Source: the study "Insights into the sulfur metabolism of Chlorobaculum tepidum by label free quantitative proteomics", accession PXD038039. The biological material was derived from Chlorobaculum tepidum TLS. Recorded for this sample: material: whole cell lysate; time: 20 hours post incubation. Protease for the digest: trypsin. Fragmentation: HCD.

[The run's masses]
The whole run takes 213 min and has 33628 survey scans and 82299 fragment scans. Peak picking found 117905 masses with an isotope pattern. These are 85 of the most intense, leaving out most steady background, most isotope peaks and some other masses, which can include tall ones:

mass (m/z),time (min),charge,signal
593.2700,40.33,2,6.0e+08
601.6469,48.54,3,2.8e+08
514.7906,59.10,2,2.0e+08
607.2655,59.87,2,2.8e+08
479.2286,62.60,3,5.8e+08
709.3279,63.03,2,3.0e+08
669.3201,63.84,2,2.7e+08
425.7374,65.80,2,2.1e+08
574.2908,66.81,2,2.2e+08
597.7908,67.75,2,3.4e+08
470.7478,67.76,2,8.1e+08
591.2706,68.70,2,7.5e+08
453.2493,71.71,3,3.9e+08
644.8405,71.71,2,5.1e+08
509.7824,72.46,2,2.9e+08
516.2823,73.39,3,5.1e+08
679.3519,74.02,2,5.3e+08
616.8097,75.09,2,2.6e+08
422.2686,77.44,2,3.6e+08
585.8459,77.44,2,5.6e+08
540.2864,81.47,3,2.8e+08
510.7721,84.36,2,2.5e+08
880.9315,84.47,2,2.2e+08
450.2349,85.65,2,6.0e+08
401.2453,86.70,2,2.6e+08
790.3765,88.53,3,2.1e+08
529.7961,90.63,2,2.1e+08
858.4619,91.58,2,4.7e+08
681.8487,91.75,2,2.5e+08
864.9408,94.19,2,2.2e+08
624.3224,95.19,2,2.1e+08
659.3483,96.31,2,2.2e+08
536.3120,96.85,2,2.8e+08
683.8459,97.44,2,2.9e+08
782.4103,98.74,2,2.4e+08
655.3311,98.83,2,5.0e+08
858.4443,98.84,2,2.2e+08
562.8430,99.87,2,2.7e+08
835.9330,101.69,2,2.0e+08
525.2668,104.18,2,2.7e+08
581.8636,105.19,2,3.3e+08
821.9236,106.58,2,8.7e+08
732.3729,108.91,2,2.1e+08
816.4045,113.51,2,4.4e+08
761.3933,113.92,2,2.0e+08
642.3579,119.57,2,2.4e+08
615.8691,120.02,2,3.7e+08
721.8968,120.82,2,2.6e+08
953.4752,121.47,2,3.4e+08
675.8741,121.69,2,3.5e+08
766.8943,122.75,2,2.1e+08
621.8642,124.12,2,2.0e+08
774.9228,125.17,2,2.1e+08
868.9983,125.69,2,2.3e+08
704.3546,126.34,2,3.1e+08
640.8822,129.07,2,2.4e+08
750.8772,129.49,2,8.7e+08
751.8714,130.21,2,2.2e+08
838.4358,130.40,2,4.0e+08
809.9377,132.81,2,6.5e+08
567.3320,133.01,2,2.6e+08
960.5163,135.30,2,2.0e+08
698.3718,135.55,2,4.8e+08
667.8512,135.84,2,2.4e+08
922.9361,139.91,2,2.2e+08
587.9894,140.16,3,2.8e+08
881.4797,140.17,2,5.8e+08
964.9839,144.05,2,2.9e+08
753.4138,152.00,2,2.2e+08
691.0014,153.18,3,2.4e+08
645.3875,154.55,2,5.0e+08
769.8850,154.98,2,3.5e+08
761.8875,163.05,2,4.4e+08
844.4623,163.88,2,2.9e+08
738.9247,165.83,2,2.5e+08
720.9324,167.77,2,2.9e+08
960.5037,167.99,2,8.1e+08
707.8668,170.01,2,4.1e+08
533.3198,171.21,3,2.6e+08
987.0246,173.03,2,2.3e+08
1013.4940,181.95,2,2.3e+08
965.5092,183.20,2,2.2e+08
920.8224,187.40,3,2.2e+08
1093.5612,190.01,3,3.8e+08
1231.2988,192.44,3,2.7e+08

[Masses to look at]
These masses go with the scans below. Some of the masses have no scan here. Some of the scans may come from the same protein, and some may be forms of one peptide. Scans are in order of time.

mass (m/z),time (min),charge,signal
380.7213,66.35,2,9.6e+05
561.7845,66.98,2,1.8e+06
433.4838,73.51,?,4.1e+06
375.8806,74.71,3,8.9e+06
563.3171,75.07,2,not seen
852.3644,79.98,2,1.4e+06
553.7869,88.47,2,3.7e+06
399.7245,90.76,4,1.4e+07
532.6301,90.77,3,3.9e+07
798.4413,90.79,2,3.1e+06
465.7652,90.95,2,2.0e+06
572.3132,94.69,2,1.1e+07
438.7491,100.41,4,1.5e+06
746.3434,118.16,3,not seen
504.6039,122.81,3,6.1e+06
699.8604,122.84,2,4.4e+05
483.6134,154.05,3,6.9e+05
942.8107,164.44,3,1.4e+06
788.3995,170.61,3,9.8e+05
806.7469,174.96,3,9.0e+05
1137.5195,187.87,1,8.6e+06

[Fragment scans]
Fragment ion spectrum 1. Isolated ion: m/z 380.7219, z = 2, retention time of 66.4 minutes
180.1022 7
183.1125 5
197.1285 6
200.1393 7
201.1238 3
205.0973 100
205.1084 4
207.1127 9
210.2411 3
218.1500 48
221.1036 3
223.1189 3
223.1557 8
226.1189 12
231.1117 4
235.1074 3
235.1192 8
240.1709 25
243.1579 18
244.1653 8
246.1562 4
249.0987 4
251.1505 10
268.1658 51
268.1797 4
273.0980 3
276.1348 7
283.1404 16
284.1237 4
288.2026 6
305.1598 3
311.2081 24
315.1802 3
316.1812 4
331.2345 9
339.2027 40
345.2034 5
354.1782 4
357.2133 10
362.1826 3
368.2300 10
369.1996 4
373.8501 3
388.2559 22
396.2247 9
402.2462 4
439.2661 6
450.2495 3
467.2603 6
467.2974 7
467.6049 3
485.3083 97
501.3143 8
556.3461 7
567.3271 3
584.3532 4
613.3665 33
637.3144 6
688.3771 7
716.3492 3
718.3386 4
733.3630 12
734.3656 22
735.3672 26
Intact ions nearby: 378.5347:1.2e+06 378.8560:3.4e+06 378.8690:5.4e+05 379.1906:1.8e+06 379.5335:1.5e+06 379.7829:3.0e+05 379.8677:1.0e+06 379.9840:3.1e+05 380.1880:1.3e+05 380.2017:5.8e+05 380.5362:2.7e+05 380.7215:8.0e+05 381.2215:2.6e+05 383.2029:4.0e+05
Assignments:
205.0973,b2
485.3083,y5
268.1658,internal PGI
218.1500,y2
339.2027,internal APGI
613.3665,y7
388.2559,y4
243.1579,y5++
283.1404,internal GAPG
226.1189,internal GAP
331.2345,y3
200.1393,y2-H2O
276.1348,b3
556.3461,y6
201.1238,y2-NH3
Ranked matches:
#1 FGAPGIAK (0.99)
From: Precorrin-6y c5,15-methyltransferase, decarboxylating (cbiET, Q8KFE1)

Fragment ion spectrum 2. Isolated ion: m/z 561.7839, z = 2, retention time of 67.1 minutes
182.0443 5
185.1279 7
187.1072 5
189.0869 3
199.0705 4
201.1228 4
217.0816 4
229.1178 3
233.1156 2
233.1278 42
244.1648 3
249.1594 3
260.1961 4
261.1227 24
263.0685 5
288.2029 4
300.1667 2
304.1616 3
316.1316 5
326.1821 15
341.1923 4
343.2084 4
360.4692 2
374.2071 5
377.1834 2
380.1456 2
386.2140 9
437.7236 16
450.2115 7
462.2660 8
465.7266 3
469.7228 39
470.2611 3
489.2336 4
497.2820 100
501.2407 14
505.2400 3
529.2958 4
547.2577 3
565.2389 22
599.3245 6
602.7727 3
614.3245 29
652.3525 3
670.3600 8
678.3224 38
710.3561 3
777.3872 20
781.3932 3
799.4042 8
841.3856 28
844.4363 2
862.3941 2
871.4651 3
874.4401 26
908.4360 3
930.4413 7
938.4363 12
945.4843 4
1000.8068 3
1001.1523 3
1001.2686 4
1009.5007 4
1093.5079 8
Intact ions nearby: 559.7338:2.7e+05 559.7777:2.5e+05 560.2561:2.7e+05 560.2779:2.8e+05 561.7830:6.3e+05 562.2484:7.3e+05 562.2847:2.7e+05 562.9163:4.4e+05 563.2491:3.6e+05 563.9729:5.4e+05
Assignments:
469.7228,y7++
678.3224,y5
614.3245,y5-CH4SO
841.3856,y6
874.4401,y7-CH4SO
565.2389,y4
777.3872,y6-CH4SO
437.7236,y7-CH4SO++
501.2407,y4-CH4SO
938.4363,y7
386.2140,y3-CH4SO
930.4413,b8-H2O
450.2115,y3
185.1279,b2
374.2071,internal PYI
489.2336,internal PYID
505.2400,y8++
Ranked matches:
#1 IAPYIDQM[Oxidation]R (0.99)
From: 2-C-methyl-D-erythritol 2,4-cyclodiphosphate synthase (ispF, Q8KC25)
Likely interfering peptide: IDM[Oxidation]SEYMEAHTVSR, 3+, precursor 562.25. Ions: b2 229.1178, y4 462.2660, y5 599.3245, y6 670.3600, y7 799.4042, y9 1093.5079

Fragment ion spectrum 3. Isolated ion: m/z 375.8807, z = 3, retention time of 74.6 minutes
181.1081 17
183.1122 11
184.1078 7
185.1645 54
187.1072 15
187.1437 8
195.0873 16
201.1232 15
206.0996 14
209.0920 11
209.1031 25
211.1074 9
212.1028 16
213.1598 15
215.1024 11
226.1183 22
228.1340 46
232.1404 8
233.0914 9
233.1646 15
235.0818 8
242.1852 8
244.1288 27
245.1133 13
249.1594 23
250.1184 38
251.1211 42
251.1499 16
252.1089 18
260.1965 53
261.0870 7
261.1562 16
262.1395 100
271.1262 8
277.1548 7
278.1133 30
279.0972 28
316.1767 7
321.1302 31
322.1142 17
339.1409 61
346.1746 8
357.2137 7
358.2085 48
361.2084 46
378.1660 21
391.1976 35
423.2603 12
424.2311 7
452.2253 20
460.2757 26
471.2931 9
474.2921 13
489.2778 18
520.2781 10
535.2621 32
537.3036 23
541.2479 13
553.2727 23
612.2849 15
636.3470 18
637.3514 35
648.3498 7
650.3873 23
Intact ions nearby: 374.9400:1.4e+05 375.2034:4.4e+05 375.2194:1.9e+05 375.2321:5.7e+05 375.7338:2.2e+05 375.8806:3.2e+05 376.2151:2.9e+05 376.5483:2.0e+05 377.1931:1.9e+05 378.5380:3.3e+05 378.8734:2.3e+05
Assignments:
262.1395,y2
339.1409,b3
361.2084,y3
535.2621,b5-H2O
321.1302,b3-H2O
244.1288,y2-H2O
460.2757,y4
553.2727,b5
452.2253,b4
322.1142,b3-NH3
181.1081,y3++
245.1133,y2-NH3
424.2311,a4
648.3498,b6-H2O
Ranked matches:
#1 SNHLTIVVDK (0.99)
From: Large ribosomal subunit protein uL22 (rplV, Q8KAH7)

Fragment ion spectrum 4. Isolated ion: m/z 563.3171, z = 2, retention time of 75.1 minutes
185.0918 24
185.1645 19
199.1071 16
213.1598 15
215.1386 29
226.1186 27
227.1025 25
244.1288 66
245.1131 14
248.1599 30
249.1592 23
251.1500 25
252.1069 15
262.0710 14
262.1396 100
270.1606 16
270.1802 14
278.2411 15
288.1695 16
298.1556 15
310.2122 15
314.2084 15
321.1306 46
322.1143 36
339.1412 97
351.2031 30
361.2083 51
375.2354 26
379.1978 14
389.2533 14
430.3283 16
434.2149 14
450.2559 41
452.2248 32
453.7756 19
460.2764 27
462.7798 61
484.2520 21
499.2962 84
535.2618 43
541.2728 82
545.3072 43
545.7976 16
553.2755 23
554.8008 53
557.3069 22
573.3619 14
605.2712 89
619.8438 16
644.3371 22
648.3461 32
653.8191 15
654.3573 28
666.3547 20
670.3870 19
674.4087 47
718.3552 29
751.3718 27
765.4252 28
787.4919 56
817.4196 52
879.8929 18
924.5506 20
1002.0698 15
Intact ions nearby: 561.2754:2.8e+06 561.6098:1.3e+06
The same neutral mass as scan 3, at another charge. Shared peaks include scan 3's b3, b4, b5, y2, y3 and y4.
Assignments:
262.1396,y2
339.1412,b3
244.1288,y2-H2O
462.7798,y8++
787.4919,y7
554.8008,prec-NH3++
361.2083,y3
674.4087,y6
321.1306,b3-H2O
535.2618,b5-H2O
322.1143,b3-NH3
648.3461,b6-H2O
452.2248,b4
215.1386,internal LT
765.4252,b7
460.2764,y4
251.1500,internal HL
553.2755,b5
666.3547,b6
924.5506,y8
185.1645,internal IV-CO
453.7756,y8-H2O++
314.2084,internal TIV
213.1598,internal IV
252.1069,internal NH
245.1131,y2-NH3
434.2149,b4-H2O
573.3619,y5
Ranked matches:
#1 SNHLTIVVDK (0.99)
From: Large ribosomal subunit protein uL22 (rplV, Q8KAH7)

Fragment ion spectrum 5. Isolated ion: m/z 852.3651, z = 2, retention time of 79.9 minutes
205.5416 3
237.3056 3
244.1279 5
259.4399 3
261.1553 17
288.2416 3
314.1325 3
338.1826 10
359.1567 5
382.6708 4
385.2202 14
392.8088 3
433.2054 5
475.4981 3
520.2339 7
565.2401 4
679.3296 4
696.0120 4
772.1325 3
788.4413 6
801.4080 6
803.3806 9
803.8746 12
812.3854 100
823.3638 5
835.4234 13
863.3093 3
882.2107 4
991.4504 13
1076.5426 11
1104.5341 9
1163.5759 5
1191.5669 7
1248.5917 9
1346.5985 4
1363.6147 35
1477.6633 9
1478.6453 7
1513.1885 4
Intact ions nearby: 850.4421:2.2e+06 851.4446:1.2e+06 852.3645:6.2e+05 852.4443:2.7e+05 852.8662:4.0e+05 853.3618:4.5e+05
Assignments: -
Ranked matches: not identified

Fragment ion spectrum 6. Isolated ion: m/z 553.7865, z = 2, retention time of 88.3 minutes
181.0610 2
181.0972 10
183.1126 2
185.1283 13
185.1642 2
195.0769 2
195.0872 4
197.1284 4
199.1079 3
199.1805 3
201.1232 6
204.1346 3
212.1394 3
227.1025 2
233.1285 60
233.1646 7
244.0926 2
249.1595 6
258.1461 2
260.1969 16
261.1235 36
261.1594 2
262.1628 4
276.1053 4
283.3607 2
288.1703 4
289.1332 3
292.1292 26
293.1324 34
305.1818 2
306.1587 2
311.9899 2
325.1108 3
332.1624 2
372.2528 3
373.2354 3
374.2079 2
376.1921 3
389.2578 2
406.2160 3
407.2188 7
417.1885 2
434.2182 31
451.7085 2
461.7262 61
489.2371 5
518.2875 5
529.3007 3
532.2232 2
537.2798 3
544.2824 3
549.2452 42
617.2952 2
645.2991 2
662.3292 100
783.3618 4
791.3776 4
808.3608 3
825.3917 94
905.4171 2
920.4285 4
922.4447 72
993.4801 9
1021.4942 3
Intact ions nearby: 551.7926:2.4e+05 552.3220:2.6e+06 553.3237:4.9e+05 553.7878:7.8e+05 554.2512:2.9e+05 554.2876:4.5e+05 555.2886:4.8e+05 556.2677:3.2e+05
Compared with scan 2, this peptide measures about 15.99 Da lighter. Recurring here: that scan's b2. Moved by the same mass: scan 2's y3 to 434.2182, y4 to 549.2452, y5 to 662.3292, y6 to 825.3917, y7 to 922.4447.
Assignments:
662.3292,y5
825.3917,y6
922.4447,y7
461.7262,y7++
233.1285,internal PY-CO
549.2452,y4
261.1235,internal PY
434.2182,y3
185.1283,b2
993.4801,y8
489.2371,internal PYID
808.3608,y6-NH3
289.1332,y2-NH3
374.2079,internal PYI
244.0926,internal DQ
905.4171,y7-NH3
532.2232,y4-NH3
332.1624,internal APY
306.1587,y2
617.2952,internal PYIDQ
645.2991,y5-NH3
417.1885,y3-NH3
Ranked matches:
#1 IAPYIDQMR (0.99)
From: 2-C-methyl-D-erythritol 2,4-cyclodiphosphate synthase (ispF, Q8KC25)

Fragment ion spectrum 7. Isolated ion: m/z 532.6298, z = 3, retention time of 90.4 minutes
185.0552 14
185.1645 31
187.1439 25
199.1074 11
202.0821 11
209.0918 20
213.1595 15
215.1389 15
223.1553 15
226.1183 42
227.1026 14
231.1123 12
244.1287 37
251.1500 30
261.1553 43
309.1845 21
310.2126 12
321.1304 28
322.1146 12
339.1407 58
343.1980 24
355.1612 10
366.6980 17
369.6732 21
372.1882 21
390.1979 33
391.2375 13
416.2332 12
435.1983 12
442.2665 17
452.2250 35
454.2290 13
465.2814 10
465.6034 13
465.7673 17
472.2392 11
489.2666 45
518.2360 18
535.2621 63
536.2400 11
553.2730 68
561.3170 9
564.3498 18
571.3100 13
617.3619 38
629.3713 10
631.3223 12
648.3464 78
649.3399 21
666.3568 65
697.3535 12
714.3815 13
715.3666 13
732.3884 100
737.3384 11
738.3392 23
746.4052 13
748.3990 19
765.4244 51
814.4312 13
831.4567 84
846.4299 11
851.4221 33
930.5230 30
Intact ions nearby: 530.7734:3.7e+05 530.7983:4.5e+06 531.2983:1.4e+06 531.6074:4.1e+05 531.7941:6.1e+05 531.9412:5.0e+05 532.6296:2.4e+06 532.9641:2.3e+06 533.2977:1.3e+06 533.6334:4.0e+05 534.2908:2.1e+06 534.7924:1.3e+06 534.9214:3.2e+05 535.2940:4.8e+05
Relative to scan 3, this peptide measures about 470.25 Da heavier. The peaks in common include scan 3's b3, b4 and b5. Shifted by that mass, divided by the ion's charge: that scan's y2 to 732.3884 (y6 here), y3 to 831.4567 (y7 here), y3++ to 416.2332 (y7++ here), y4 to 930.5230 (y8 here).
Assignments:
732.3884,y6
831.4567,y7
648.3464,b6-H2O
553.2730,b5
666.3568,b6
535.2621,b5-H2O
339.1407,b3
765.4244,b7
489.2666,y4
261.1553,y2
617.3619,y5
244.1287,y2-NH3
452.2250,b4
390.1979,y3
185.1645,internal IV-CO
251.1500,internal HL
930.5230,y8
321.1304,b3-H2O
187.1439,internal LT-CO
343.1980,internal VDK
372.1882,y3-H2O
309.1845,y5++
748.3990,b7-NH3
442.2665,internal VVDK
366.6980,y6++
465.7673,y8++
215.1389,internal LT
213.1595,internal IV
223.1553,internal HL-CO
185.0552,b2-NH3
465.6034,y12+++
715.3666,y6-NH3
814.4312,y7-NH3
714.3815,y6-H2O
746.4052,y13-NH3++
435.1983,b4-NH3
322.1146,b3-NH3
416.2332,y7++
202.0821,b2
472.2392,y4-NH3
465.2814,internal HLTI
629.3713,y11++
Ranked matches:
#1 SNHLTIVVDKVENK (0.99)
From: Large ribosomal subunit protein uL22 (rplV, Q8KAH7)

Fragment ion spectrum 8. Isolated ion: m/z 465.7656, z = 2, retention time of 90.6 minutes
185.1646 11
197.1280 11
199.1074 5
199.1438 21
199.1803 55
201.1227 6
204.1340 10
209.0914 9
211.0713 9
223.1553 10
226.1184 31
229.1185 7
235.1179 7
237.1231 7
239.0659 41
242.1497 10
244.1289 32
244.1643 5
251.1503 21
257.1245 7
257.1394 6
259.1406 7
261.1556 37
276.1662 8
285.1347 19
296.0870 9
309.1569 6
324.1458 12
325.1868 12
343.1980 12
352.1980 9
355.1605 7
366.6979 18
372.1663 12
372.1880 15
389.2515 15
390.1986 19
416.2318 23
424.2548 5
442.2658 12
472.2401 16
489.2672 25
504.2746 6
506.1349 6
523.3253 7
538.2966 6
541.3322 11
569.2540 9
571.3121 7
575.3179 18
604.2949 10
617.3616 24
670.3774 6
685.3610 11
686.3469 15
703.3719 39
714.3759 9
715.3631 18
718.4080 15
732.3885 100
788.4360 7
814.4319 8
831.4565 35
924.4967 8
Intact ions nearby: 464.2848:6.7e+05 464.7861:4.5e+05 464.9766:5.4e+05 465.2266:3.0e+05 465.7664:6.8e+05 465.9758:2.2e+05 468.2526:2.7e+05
Against scan 7, the neutral mass is about 665.35 Da lighter. Recurring here: scan 7's y2, y3, y4, y5, y6, y6++, y7 and y7++.
Assignments:
732.3885,y6
261.1556,y2
831.4565,y7
244.1289,y2-NH3
489.2672,y4
617.3616,y5
416.2318,y7++
199.1438,b2
390.1986,y3
715.3631,y6-NH3
366.6979,y6++
472.2401,y4-NH3
372.1880,y3-H2O
343.1980,internal VDK
442.2658,b4
541.3322,b5
714.3759,y6-H2O
814.4319,y7-NH3
523.3253,b5-H2O
229.1185,internal VE
201.1227,internal VE-CO
670.3774,b6
424.2548,b4-H2O
Ranked matches:
#1 VVDKVENK (0.99)
From: Large ribosomal subunit protein uL22 (rplV, Q8KAH7)

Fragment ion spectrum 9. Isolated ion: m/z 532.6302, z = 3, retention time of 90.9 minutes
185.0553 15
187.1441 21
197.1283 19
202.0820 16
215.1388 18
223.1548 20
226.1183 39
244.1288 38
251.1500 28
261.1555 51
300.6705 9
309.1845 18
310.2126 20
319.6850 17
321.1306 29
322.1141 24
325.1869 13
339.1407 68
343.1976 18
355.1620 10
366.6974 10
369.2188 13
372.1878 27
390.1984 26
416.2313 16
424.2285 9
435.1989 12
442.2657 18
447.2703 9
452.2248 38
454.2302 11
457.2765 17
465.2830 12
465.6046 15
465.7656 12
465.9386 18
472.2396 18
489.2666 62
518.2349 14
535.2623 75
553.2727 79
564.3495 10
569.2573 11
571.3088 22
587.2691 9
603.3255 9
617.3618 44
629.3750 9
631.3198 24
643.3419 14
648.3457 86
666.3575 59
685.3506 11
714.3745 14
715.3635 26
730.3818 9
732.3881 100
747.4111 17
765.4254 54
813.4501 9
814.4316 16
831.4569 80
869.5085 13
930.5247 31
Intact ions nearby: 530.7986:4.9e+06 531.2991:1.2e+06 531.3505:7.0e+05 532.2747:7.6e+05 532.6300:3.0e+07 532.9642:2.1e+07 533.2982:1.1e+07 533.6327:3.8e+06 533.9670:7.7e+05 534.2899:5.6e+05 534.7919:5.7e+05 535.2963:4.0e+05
The same precursor as scan 7. Shared peaks include that scan's y6, y6++, y7, y7++, y8, y8++, y11++ and y12+++.
Assignments:
732.3881,y6
648.3457,b6-H2O
831.4569,y7
553.2727,b5
535.2623,b5-H2O
339.1407,b3
489.2666,y4
666.3575,b6
765.4254,b7
261.1555,y2
617.3618,y5
452.2248,b4
244.1288,y2-NH3
930.5247,y8
321.1306,b3-H2O
251.1500,internal HL
372.1878,y3-H2O
715.3635,y6-NH3
390.1984,y3
322.1141,b3-NH3
187.1441,internal LT-CO
223.1548,internal HL-CO
197.1283,internal LT-H2O
309.1845,y5++
215.1388,internal LT
472.2396,y4-NH3
343.1976,internal VDK
442.2657,internal VVDK
465.9386,y12+++ 13C
747.4111,b7-H2O
814.4316,y7-NH3
416.2313,y7++
202.0820,b2
185.0553,b2-NH3
465.6046,y12+++
714.3745,y6-H2O
465.7656,y8++
435.1989,b4-NH3
465.2830,internal HLTI
366.6974,y6++
629.3750,y11++
300.6705,y5-NH3++
424.2285,a4
813.4501,y7-H2O
Ranked matches:
#1 SNHLTIVVDKVENK (0.99)
From: Large ribosomal subunit protein uL22 (rplV, Q8KAH7)

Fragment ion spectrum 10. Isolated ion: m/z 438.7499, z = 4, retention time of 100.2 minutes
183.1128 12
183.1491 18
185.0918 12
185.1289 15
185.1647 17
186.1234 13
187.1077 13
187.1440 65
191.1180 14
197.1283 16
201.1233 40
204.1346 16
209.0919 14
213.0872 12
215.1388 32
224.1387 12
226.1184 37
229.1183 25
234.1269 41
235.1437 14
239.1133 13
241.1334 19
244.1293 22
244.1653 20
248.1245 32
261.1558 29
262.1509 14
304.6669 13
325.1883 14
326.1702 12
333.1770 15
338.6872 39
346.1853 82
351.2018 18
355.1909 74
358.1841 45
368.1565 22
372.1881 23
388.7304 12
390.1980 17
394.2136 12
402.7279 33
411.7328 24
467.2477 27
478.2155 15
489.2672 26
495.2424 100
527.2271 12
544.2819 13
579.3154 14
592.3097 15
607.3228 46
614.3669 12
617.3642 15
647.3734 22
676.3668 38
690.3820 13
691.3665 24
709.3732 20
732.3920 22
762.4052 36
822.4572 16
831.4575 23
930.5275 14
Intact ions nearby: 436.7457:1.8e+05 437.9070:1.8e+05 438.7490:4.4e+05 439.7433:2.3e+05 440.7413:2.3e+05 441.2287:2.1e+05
Against scan 9, the neutral mass is about 156.10 Da heavier. The peaks in common include scan 9's y2, y3, y4, y5, y6, y7 and y8. Moved by the same mass: that scan's b2 to 358.1841 (b3 here), b3 to 495.2424 (b4 here), b5 to 709.3732 (b6 here), b6 to 822.4572 (b7 here).
Assignments:
495.2424,b4
346.1853,b6-H2O++
355.1909,b6++
187.1440,internal LT-CO
358.1841,b3
201.1233,internal VE-CO
402.7279,b7-H2O++
215.1388,internal LT
248.1245,b4++
261.1558,y2
467.2477,a4
489.2672,y4
229.1183,internal VE
411.7328,b7++
691.3665,b6-H2O
831.4575,y7
372.1881,y3-H2O
732.3920,y6
244.1293,y2-NH3
709.3732,b6
390.1980,y3
197.1283,internal LT-H2O
822.4572,b7
617.3642,y5
478.2155,b4-NH3
930.5275,y8
304.6669,b5++
Ranked matches:
#1 RSNHLTIVVDKVENK (0.99)
From: Large ribosomal subunit protein uL22 (rplV, Q8KAH7)

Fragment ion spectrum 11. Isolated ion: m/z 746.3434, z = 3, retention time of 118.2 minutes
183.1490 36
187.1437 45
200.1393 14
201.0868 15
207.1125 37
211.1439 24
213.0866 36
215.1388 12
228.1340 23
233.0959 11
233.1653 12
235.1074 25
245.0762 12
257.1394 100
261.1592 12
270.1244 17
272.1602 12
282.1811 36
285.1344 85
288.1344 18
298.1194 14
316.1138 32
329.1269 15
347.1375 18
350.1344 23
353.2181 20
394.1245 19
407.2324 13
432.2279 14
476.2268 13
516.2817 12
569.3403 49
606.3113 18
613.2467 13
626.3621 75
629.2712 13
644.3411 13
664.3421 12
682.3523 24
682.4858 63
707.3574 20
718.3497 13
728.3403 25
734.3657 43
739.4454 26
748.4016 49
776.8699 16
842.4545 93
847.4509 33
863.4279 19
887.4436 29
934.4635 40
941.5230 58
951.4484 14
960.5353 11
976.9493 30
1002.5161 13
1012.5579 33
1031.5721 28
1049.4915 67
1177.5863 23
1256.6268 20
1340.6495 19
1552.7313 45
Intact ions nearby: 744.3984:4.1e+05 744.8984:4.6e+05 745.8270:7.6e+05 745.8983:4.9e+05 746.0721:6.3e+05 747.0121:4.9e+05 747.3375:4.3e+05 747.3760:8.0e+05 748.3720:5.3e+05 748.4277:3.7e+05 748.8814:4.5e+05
Assignments:
257.1394,a2
285.1344,b2
1049.4915,y9
748.4016,y6
1552.7313,y13
934.4635,y8
976.9493,y17++
728.3403,y12++
1177.5863,y10
1340.6495,y11
863.4279,y7
776.8699,y13++
644.3411,y5-NH3
613.2467,internal PDTSPD
Ranked matches:
#1 HFPDTSPDYKDADSMELLR (0.99)
From: 2-C-methyl-D-erythritol 2,4-cyclodiphosphate synthase (ispF, Q8KC25)

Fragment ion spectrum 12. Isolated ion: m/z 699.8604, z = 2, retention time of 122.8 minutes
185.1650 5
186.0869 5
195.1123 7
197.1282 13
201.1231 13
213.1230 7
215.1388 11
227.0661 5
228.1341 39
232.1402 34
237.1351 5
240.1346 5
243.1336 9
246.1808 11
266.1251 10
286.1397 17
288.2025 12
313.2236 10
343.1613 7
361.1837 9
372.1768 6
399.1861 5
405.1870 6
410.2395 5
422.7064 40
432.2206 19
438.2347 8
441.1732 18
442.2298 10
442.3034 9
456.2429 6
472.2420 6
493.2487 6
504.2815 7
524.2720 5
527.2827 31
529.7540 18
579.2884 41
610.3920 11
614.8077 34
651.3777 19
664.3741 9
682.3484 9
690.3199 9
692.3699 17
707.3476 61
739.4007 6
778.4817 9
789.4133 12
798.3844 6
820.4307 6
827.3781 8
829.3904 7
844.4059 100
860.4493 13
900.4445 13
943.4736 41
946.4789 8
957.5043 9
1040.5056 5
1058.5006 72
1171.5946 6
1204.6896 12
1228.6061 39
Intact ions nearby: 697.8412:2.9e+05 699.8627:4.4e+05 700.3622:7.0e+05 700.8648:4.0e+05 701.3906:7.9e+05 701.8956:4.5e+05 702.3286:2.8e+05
Assignments:
844.4059,y7
1058.5006,y9
707.3476,y6
579.2884,y5
943.4736,y8
422.7064,y7++
228.1341,b3
1228.6061,y11
232.1402,y2
614.8077,y11++
432.2206,y4
529.7540,y9++
692.3699,b7
286.1397,internal GID
266.1251,internal HQ
690.3199,y6-NH3
664.3741,a7
361.1837,y3
438.2347,b5-H2O
827.3781,y7-NH3
472.2420,y8++
1171.5946,y10
456.2429,b5
820.4307,b8
237.1351,internal VH
Ranked matches:
#1 GIGIDVHQFAEGR (0.99)
From: 2-C-methyl-D-erythritol 2,4-cyclodiphosphate synthase (ispF, Q8KC25)

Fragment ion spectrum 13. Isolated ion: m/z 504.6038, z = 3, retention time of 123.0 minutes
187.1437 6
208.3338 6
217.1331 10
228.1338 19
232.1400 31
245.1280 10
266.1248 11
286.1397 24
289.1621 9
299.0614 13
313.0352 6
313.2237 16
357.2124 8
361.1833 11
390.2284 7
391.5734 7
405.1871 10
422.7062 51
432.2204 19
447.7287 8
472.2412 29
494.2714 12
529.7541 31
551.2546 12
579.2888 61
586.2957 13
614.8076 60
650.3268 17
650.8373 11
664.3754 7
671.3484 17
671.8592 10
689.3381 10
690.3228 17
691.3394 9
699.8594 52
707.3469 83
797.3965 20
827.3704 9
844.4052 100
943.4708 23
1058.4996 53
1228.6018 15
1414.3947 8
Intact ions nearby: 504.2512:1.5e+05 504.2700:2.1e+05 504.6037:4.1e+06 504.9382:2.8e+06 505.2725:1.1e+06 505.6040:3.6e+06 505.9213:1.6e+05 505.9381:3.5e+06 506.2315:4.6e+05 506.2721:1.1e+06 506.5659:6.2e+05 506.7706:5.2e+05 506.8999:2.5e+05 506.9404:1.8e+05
Compared with scan 12, this peptide measures about 113.08 Da heavier. The peaks in common include that scan's y7, y7++, y8, y8++, y9, y9++, y11 and y11++.
Assignments:
844.4052,y7
707.3469,y6
579.2888,y5
614.8076,y11++
1058.4996,y9
699.8594,y13++
422.7062,y7++
529.7541,y9++
232.1400,y2
472.2412,y8++
286.1397,internal GID
943.4708,y8
432.2204,y4
228.1338,internal GIG
671.3484,y12++
690.3228,y6-NH3
1228.6018,y11
586.2957,y10++
361.1833,y3
266.1248,internal HQ
689.3381,y6-H2O
691.3394,y13-NH3++
Ranked matches:
#1 IGIGIDVHQFAEGR (0.99)
From: 2-C-methyl-D-erythritol 2,4-cyclodiphosphate synthase (ispF, Q8KC25)

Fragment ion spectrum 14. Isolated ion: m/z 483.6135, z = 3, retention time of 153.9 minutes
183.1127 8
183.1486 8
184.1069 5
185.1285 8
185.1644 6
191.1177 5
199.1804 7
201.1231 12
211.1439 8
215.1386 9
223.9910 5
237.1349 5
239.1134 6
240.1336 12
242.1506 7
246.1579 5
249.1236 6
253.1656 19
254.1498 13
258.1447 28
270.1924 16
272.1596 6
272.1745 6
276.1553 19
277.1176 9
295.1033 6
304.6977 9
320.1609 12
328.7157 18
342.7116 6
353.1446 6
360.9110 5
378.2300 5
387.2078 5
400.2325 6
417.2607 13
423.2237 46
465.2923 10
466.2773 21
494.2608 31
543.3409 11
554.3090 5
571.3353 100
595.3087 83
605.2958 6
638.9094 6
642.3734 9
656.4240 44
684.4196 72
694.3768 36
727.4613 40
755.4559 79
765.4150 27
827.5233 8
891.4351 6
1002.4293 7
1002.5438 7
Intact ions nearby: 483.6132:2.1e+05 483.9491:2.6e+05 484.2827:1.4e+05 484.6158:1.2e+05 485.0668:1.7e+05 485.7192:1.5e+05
Assignments:
571.3353,b5
595.3087,y5
755.4559,b7
684.4196,b6
423.2237,y3
656.4240,a6
727.4613,a7
694.3768,y6
494.2608,y4
258.1447,y2-H2O
765.4150,y7
276.1553,y2
253.1656,b2-NH3
270.1924,b2
417.2607,b3
254.1498,internal AVT-H2O
320.1609,internal TAF
201.1231,internal VT
543.3409,a5
277.1176,internal FE
183.1127,internal VT-H2O
185.1285,internal LA
242.1506,internal GLA
342.7116,b6++
272.1596,internal AVT
249.1236,internal FE-CO
400.2325,b3-NH3
554.3090,b5-NH3
378.2300,b7++
Ranked matches:
#1 LRFPGLAVTAFEK (0.99)
From: Precorrin-6y c5,15-methyltransferase, decarboxylating (cbiET, Q8KFE1)

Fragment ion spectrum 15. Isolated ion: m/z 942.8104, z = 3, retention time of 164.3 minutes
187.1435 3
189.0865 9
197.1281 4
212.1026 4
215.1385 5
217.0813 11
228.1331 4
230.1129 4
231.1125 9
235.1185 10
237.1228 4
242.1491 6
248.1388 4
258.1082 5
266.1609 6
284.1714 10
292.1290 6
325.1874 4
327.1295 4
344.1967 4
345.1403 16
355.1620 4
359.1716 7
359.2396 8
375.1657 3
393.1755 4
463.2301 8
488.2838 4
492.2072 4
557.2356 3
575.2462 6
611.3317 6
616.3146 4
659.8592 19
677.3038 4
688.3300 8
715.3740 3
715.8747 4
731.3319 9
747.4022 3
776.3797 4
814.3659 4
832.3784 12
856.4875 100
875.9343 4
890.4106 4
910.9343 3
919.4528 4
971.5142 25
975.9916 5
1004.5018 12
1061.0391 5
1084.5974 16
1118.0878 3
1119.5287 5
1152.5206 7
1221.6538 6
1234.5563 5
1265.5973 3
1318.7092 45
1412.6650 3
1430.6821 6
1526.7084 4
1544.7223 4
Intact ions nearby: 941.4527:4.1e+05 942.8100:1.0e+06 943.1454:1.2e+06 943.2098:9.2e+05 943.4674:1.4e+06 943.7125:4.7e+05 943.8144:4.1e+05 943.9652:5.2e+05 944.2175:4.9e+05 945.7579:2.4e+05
Assignments:
856.4875,y8
1318.7092,y12
971.5142,y9
659.8592,y12++
345.1403,b3
1084.5974,y10
1004.5018,y19++
217.0813,b2
235.1185,internal PH
189.0865,a2
463.2301,internal PHLD
688.3300,b6-H2O
359.2396,y3
575.2462,b5-H2O
611.3317,y11++
1221.6538,y11
215.1385,internal TL
1061.0391,y20++
975.9916,y18++
258.1082,internal EQ
327.1295,b3-H2O
488.2838,y4
715.8747,y13-H2O++ 13C
492.2072,b4
919.4528,y17++
230.1129,internal EQ-CO
875.9343,y16++
197.1281,internal TL-H2O
715.3740,y13-H2O++
187.1435,internal TL-CO
910.9343,y17-NH3++
Ranked matches:
#1 SEQFTLIGLSDSTEPHLDPSAIEAIR (0.99)
From: Precorrin-6y c5,15-methyltransferase, decarboxylating (cbiET, Q8KFE1)
Likely interfering peptide: IGATYQLVQNM[Oxidation]TLGATYFHVNPVDSSLTGSTSDHK, 4+, precursor 942.96. Ions: b3 242.1491, y2 284.1714, y7 731.3319, b7 747.4022, y8 832.3784, y11 1119.5287, y12 1234.5563, y14 1430.6821, y15 1544.7223

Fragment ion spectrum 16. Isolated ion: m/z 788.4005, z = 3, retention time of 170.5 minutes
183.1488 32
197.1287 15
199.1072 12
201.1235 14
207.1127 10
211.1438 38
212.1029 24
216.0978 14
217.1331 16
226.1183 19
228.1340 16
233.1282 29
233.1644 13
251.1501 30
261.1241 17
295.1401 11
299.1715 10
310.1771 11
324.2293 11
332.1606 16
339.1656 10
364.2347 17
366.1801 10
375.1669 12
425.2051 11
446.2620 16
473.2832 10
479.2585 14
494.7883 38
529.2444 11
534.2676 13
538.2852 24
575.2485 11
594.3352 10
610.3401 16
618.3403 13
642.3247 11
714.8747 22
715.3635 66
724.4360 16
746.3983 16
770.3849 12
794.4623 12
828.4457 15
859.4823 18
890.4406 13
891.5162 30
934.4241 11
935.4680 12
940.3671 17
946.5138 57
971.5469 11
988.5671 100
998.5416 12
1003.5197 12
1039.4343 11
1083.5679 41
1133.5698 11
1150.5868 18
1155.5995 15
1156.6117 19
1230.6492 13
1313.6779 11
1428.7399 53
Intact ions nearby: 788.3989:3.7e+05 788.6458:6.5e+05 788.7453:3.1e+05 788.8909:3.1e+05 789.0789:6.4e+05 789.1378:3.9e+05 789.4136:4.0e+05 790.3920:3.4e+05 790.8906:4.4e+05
Assignments:
946.5138,y8
1428.7399,y12
1083.5679,y9
714.8747,y12++
226.1183,internal PGA
859.4823,y7
746.3983,y6
217.1331,a2
332.1606,internal SFP
216.0978,internal GAS
618.3403,y5
1230.6492,y10
770.3849,b8-H2O
935.4680,b9
1313.6779,y11-H2O
1133.5698,b11
Ranked matches:
#1 FPGASIQSFPTFHSLQMLAQR (0.90)
From: Precorrin-6y c5,15-methyltransferase, decarboxylating (cbiET, Q8KFE1)

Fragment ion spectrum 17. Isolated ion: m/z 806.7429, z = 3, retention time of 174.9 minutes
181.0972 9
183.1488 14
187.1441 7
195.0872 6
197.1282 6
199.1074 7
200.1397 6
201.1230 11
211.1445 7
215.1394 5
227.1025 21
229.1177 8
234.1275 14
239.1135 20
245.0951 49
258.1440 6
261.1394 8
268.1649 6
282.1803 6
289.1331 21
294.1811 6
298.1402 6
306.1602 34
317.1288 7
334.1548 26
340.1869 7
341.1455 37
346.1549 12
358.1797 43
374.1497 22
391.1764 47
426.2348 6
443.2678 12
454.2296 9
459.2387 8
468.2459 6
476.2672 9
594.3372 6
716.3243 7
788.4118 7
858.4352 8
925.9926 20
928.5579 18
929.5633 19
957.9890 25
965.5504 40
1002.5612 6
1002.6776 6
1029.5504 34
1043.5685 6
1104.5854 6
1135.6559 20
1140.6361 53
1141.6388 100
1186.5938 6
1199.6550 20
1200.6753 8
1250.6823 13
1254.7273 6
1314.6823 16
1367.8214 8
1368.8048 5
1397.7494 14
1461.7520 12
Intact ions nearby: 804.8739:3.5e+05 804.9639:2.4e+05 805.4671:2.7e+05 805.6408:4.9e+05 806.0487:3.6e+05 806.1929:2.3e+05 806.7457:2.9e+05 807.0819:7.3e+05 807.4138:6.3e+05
Assignments:
391.1764,b3
965.5504,y9-CH4SO
341.1455,internal PEN
1029.5504,y9
306.1602,a2
334.1548,b2
957.9890,y17++
925.9926,y17-CH4SO++
1135.6559,y11-CH4SO
1199.6550,y11
1314.6823,y12
1397.7494,y13-CH4SO
1250.6823,y12-CH4SO
1461.7520,y13
454.2296,internal IPEN
716.3243,internal PENLFD
340.1869,internal IPE
268.1649,internal GIP
Ranked matches:
#1 WFGIPENLFDGLPGRPNM[Oxidation]ITK (0.90)
From: Precorrin-6y c5,15-methyltransferase, decarboxylating (cbiET, Q8KFE1)

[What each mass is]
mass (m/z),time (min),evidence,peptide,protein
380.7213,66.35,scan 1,FGAPGIAK,cbiET
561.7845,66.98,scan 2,IAPYIDQM[Oxidation]R,ispF
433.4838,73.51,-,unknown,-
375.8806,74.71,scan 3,SNHLTIVVDK,rplV
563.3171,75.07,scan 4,SNHLTIVVDK,rplV
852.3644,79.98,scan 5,unknown,-
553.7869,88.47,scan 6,IAPYIDQMR,ispF
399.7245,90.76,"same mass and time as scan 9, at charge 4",SNHLTIVVDKVENK,rplV
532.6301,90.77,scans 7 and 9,SNHLTIVVDKVENK,rplV
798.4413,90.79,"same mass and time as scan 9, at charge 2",SNHLTIVVDKVENK,rplV
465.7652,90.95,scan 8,VVDKVENK,rplV
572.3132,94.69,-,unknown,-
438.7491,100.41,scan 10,RSNHLTIVVDKVENK,rplV
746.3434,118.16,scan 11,HFPDTSPDYKDADSMELLR,ispF
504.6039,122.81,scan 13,IGIGIDVHQFAEGR,ispF
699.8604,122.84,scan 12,GIGIDVHQFAEGR,ispF
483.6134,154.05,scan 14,LRFPGLAVTAFEK,cbiET
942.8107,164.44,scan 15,SEQFTLIGLSDSTEPHLDPSAIEAIR,cbiET
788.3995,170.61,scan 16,FPGASIQSFPTFHSLQMLAQR,cbiET
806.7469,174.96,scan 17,WFGIPENLFDGLPGRPNM[Oxidation]ITK,cbiET
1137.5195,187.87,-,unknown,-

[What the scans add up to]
- Scans 1, 14, 15, 16 and 17: 5 peptides of Precorrin-6y c5,15-methyltransferase, decarboxylating (cbiET, Q8KFE1). These scans cover residues 2-27, 94-114, 216-236, 271-283 and 298-305 of its 400 residues.
- Scans 2, 6, 11, 12 and 13: 4 peptides of 2-C-methyl-D-erythritol 2,4-cyclodiphosphate synthase (ispF, Q8KC25). These scans cover residues 3-16, 60-78 and 105-113 of its 157 residues.
- Scans 3, 4, 7, 8, 9 and 10: 4 peptides of Large ribosomal subunit protein uL22 (rplV, Q8KAH7). These scans cover residues 102-116 of its 119 residues.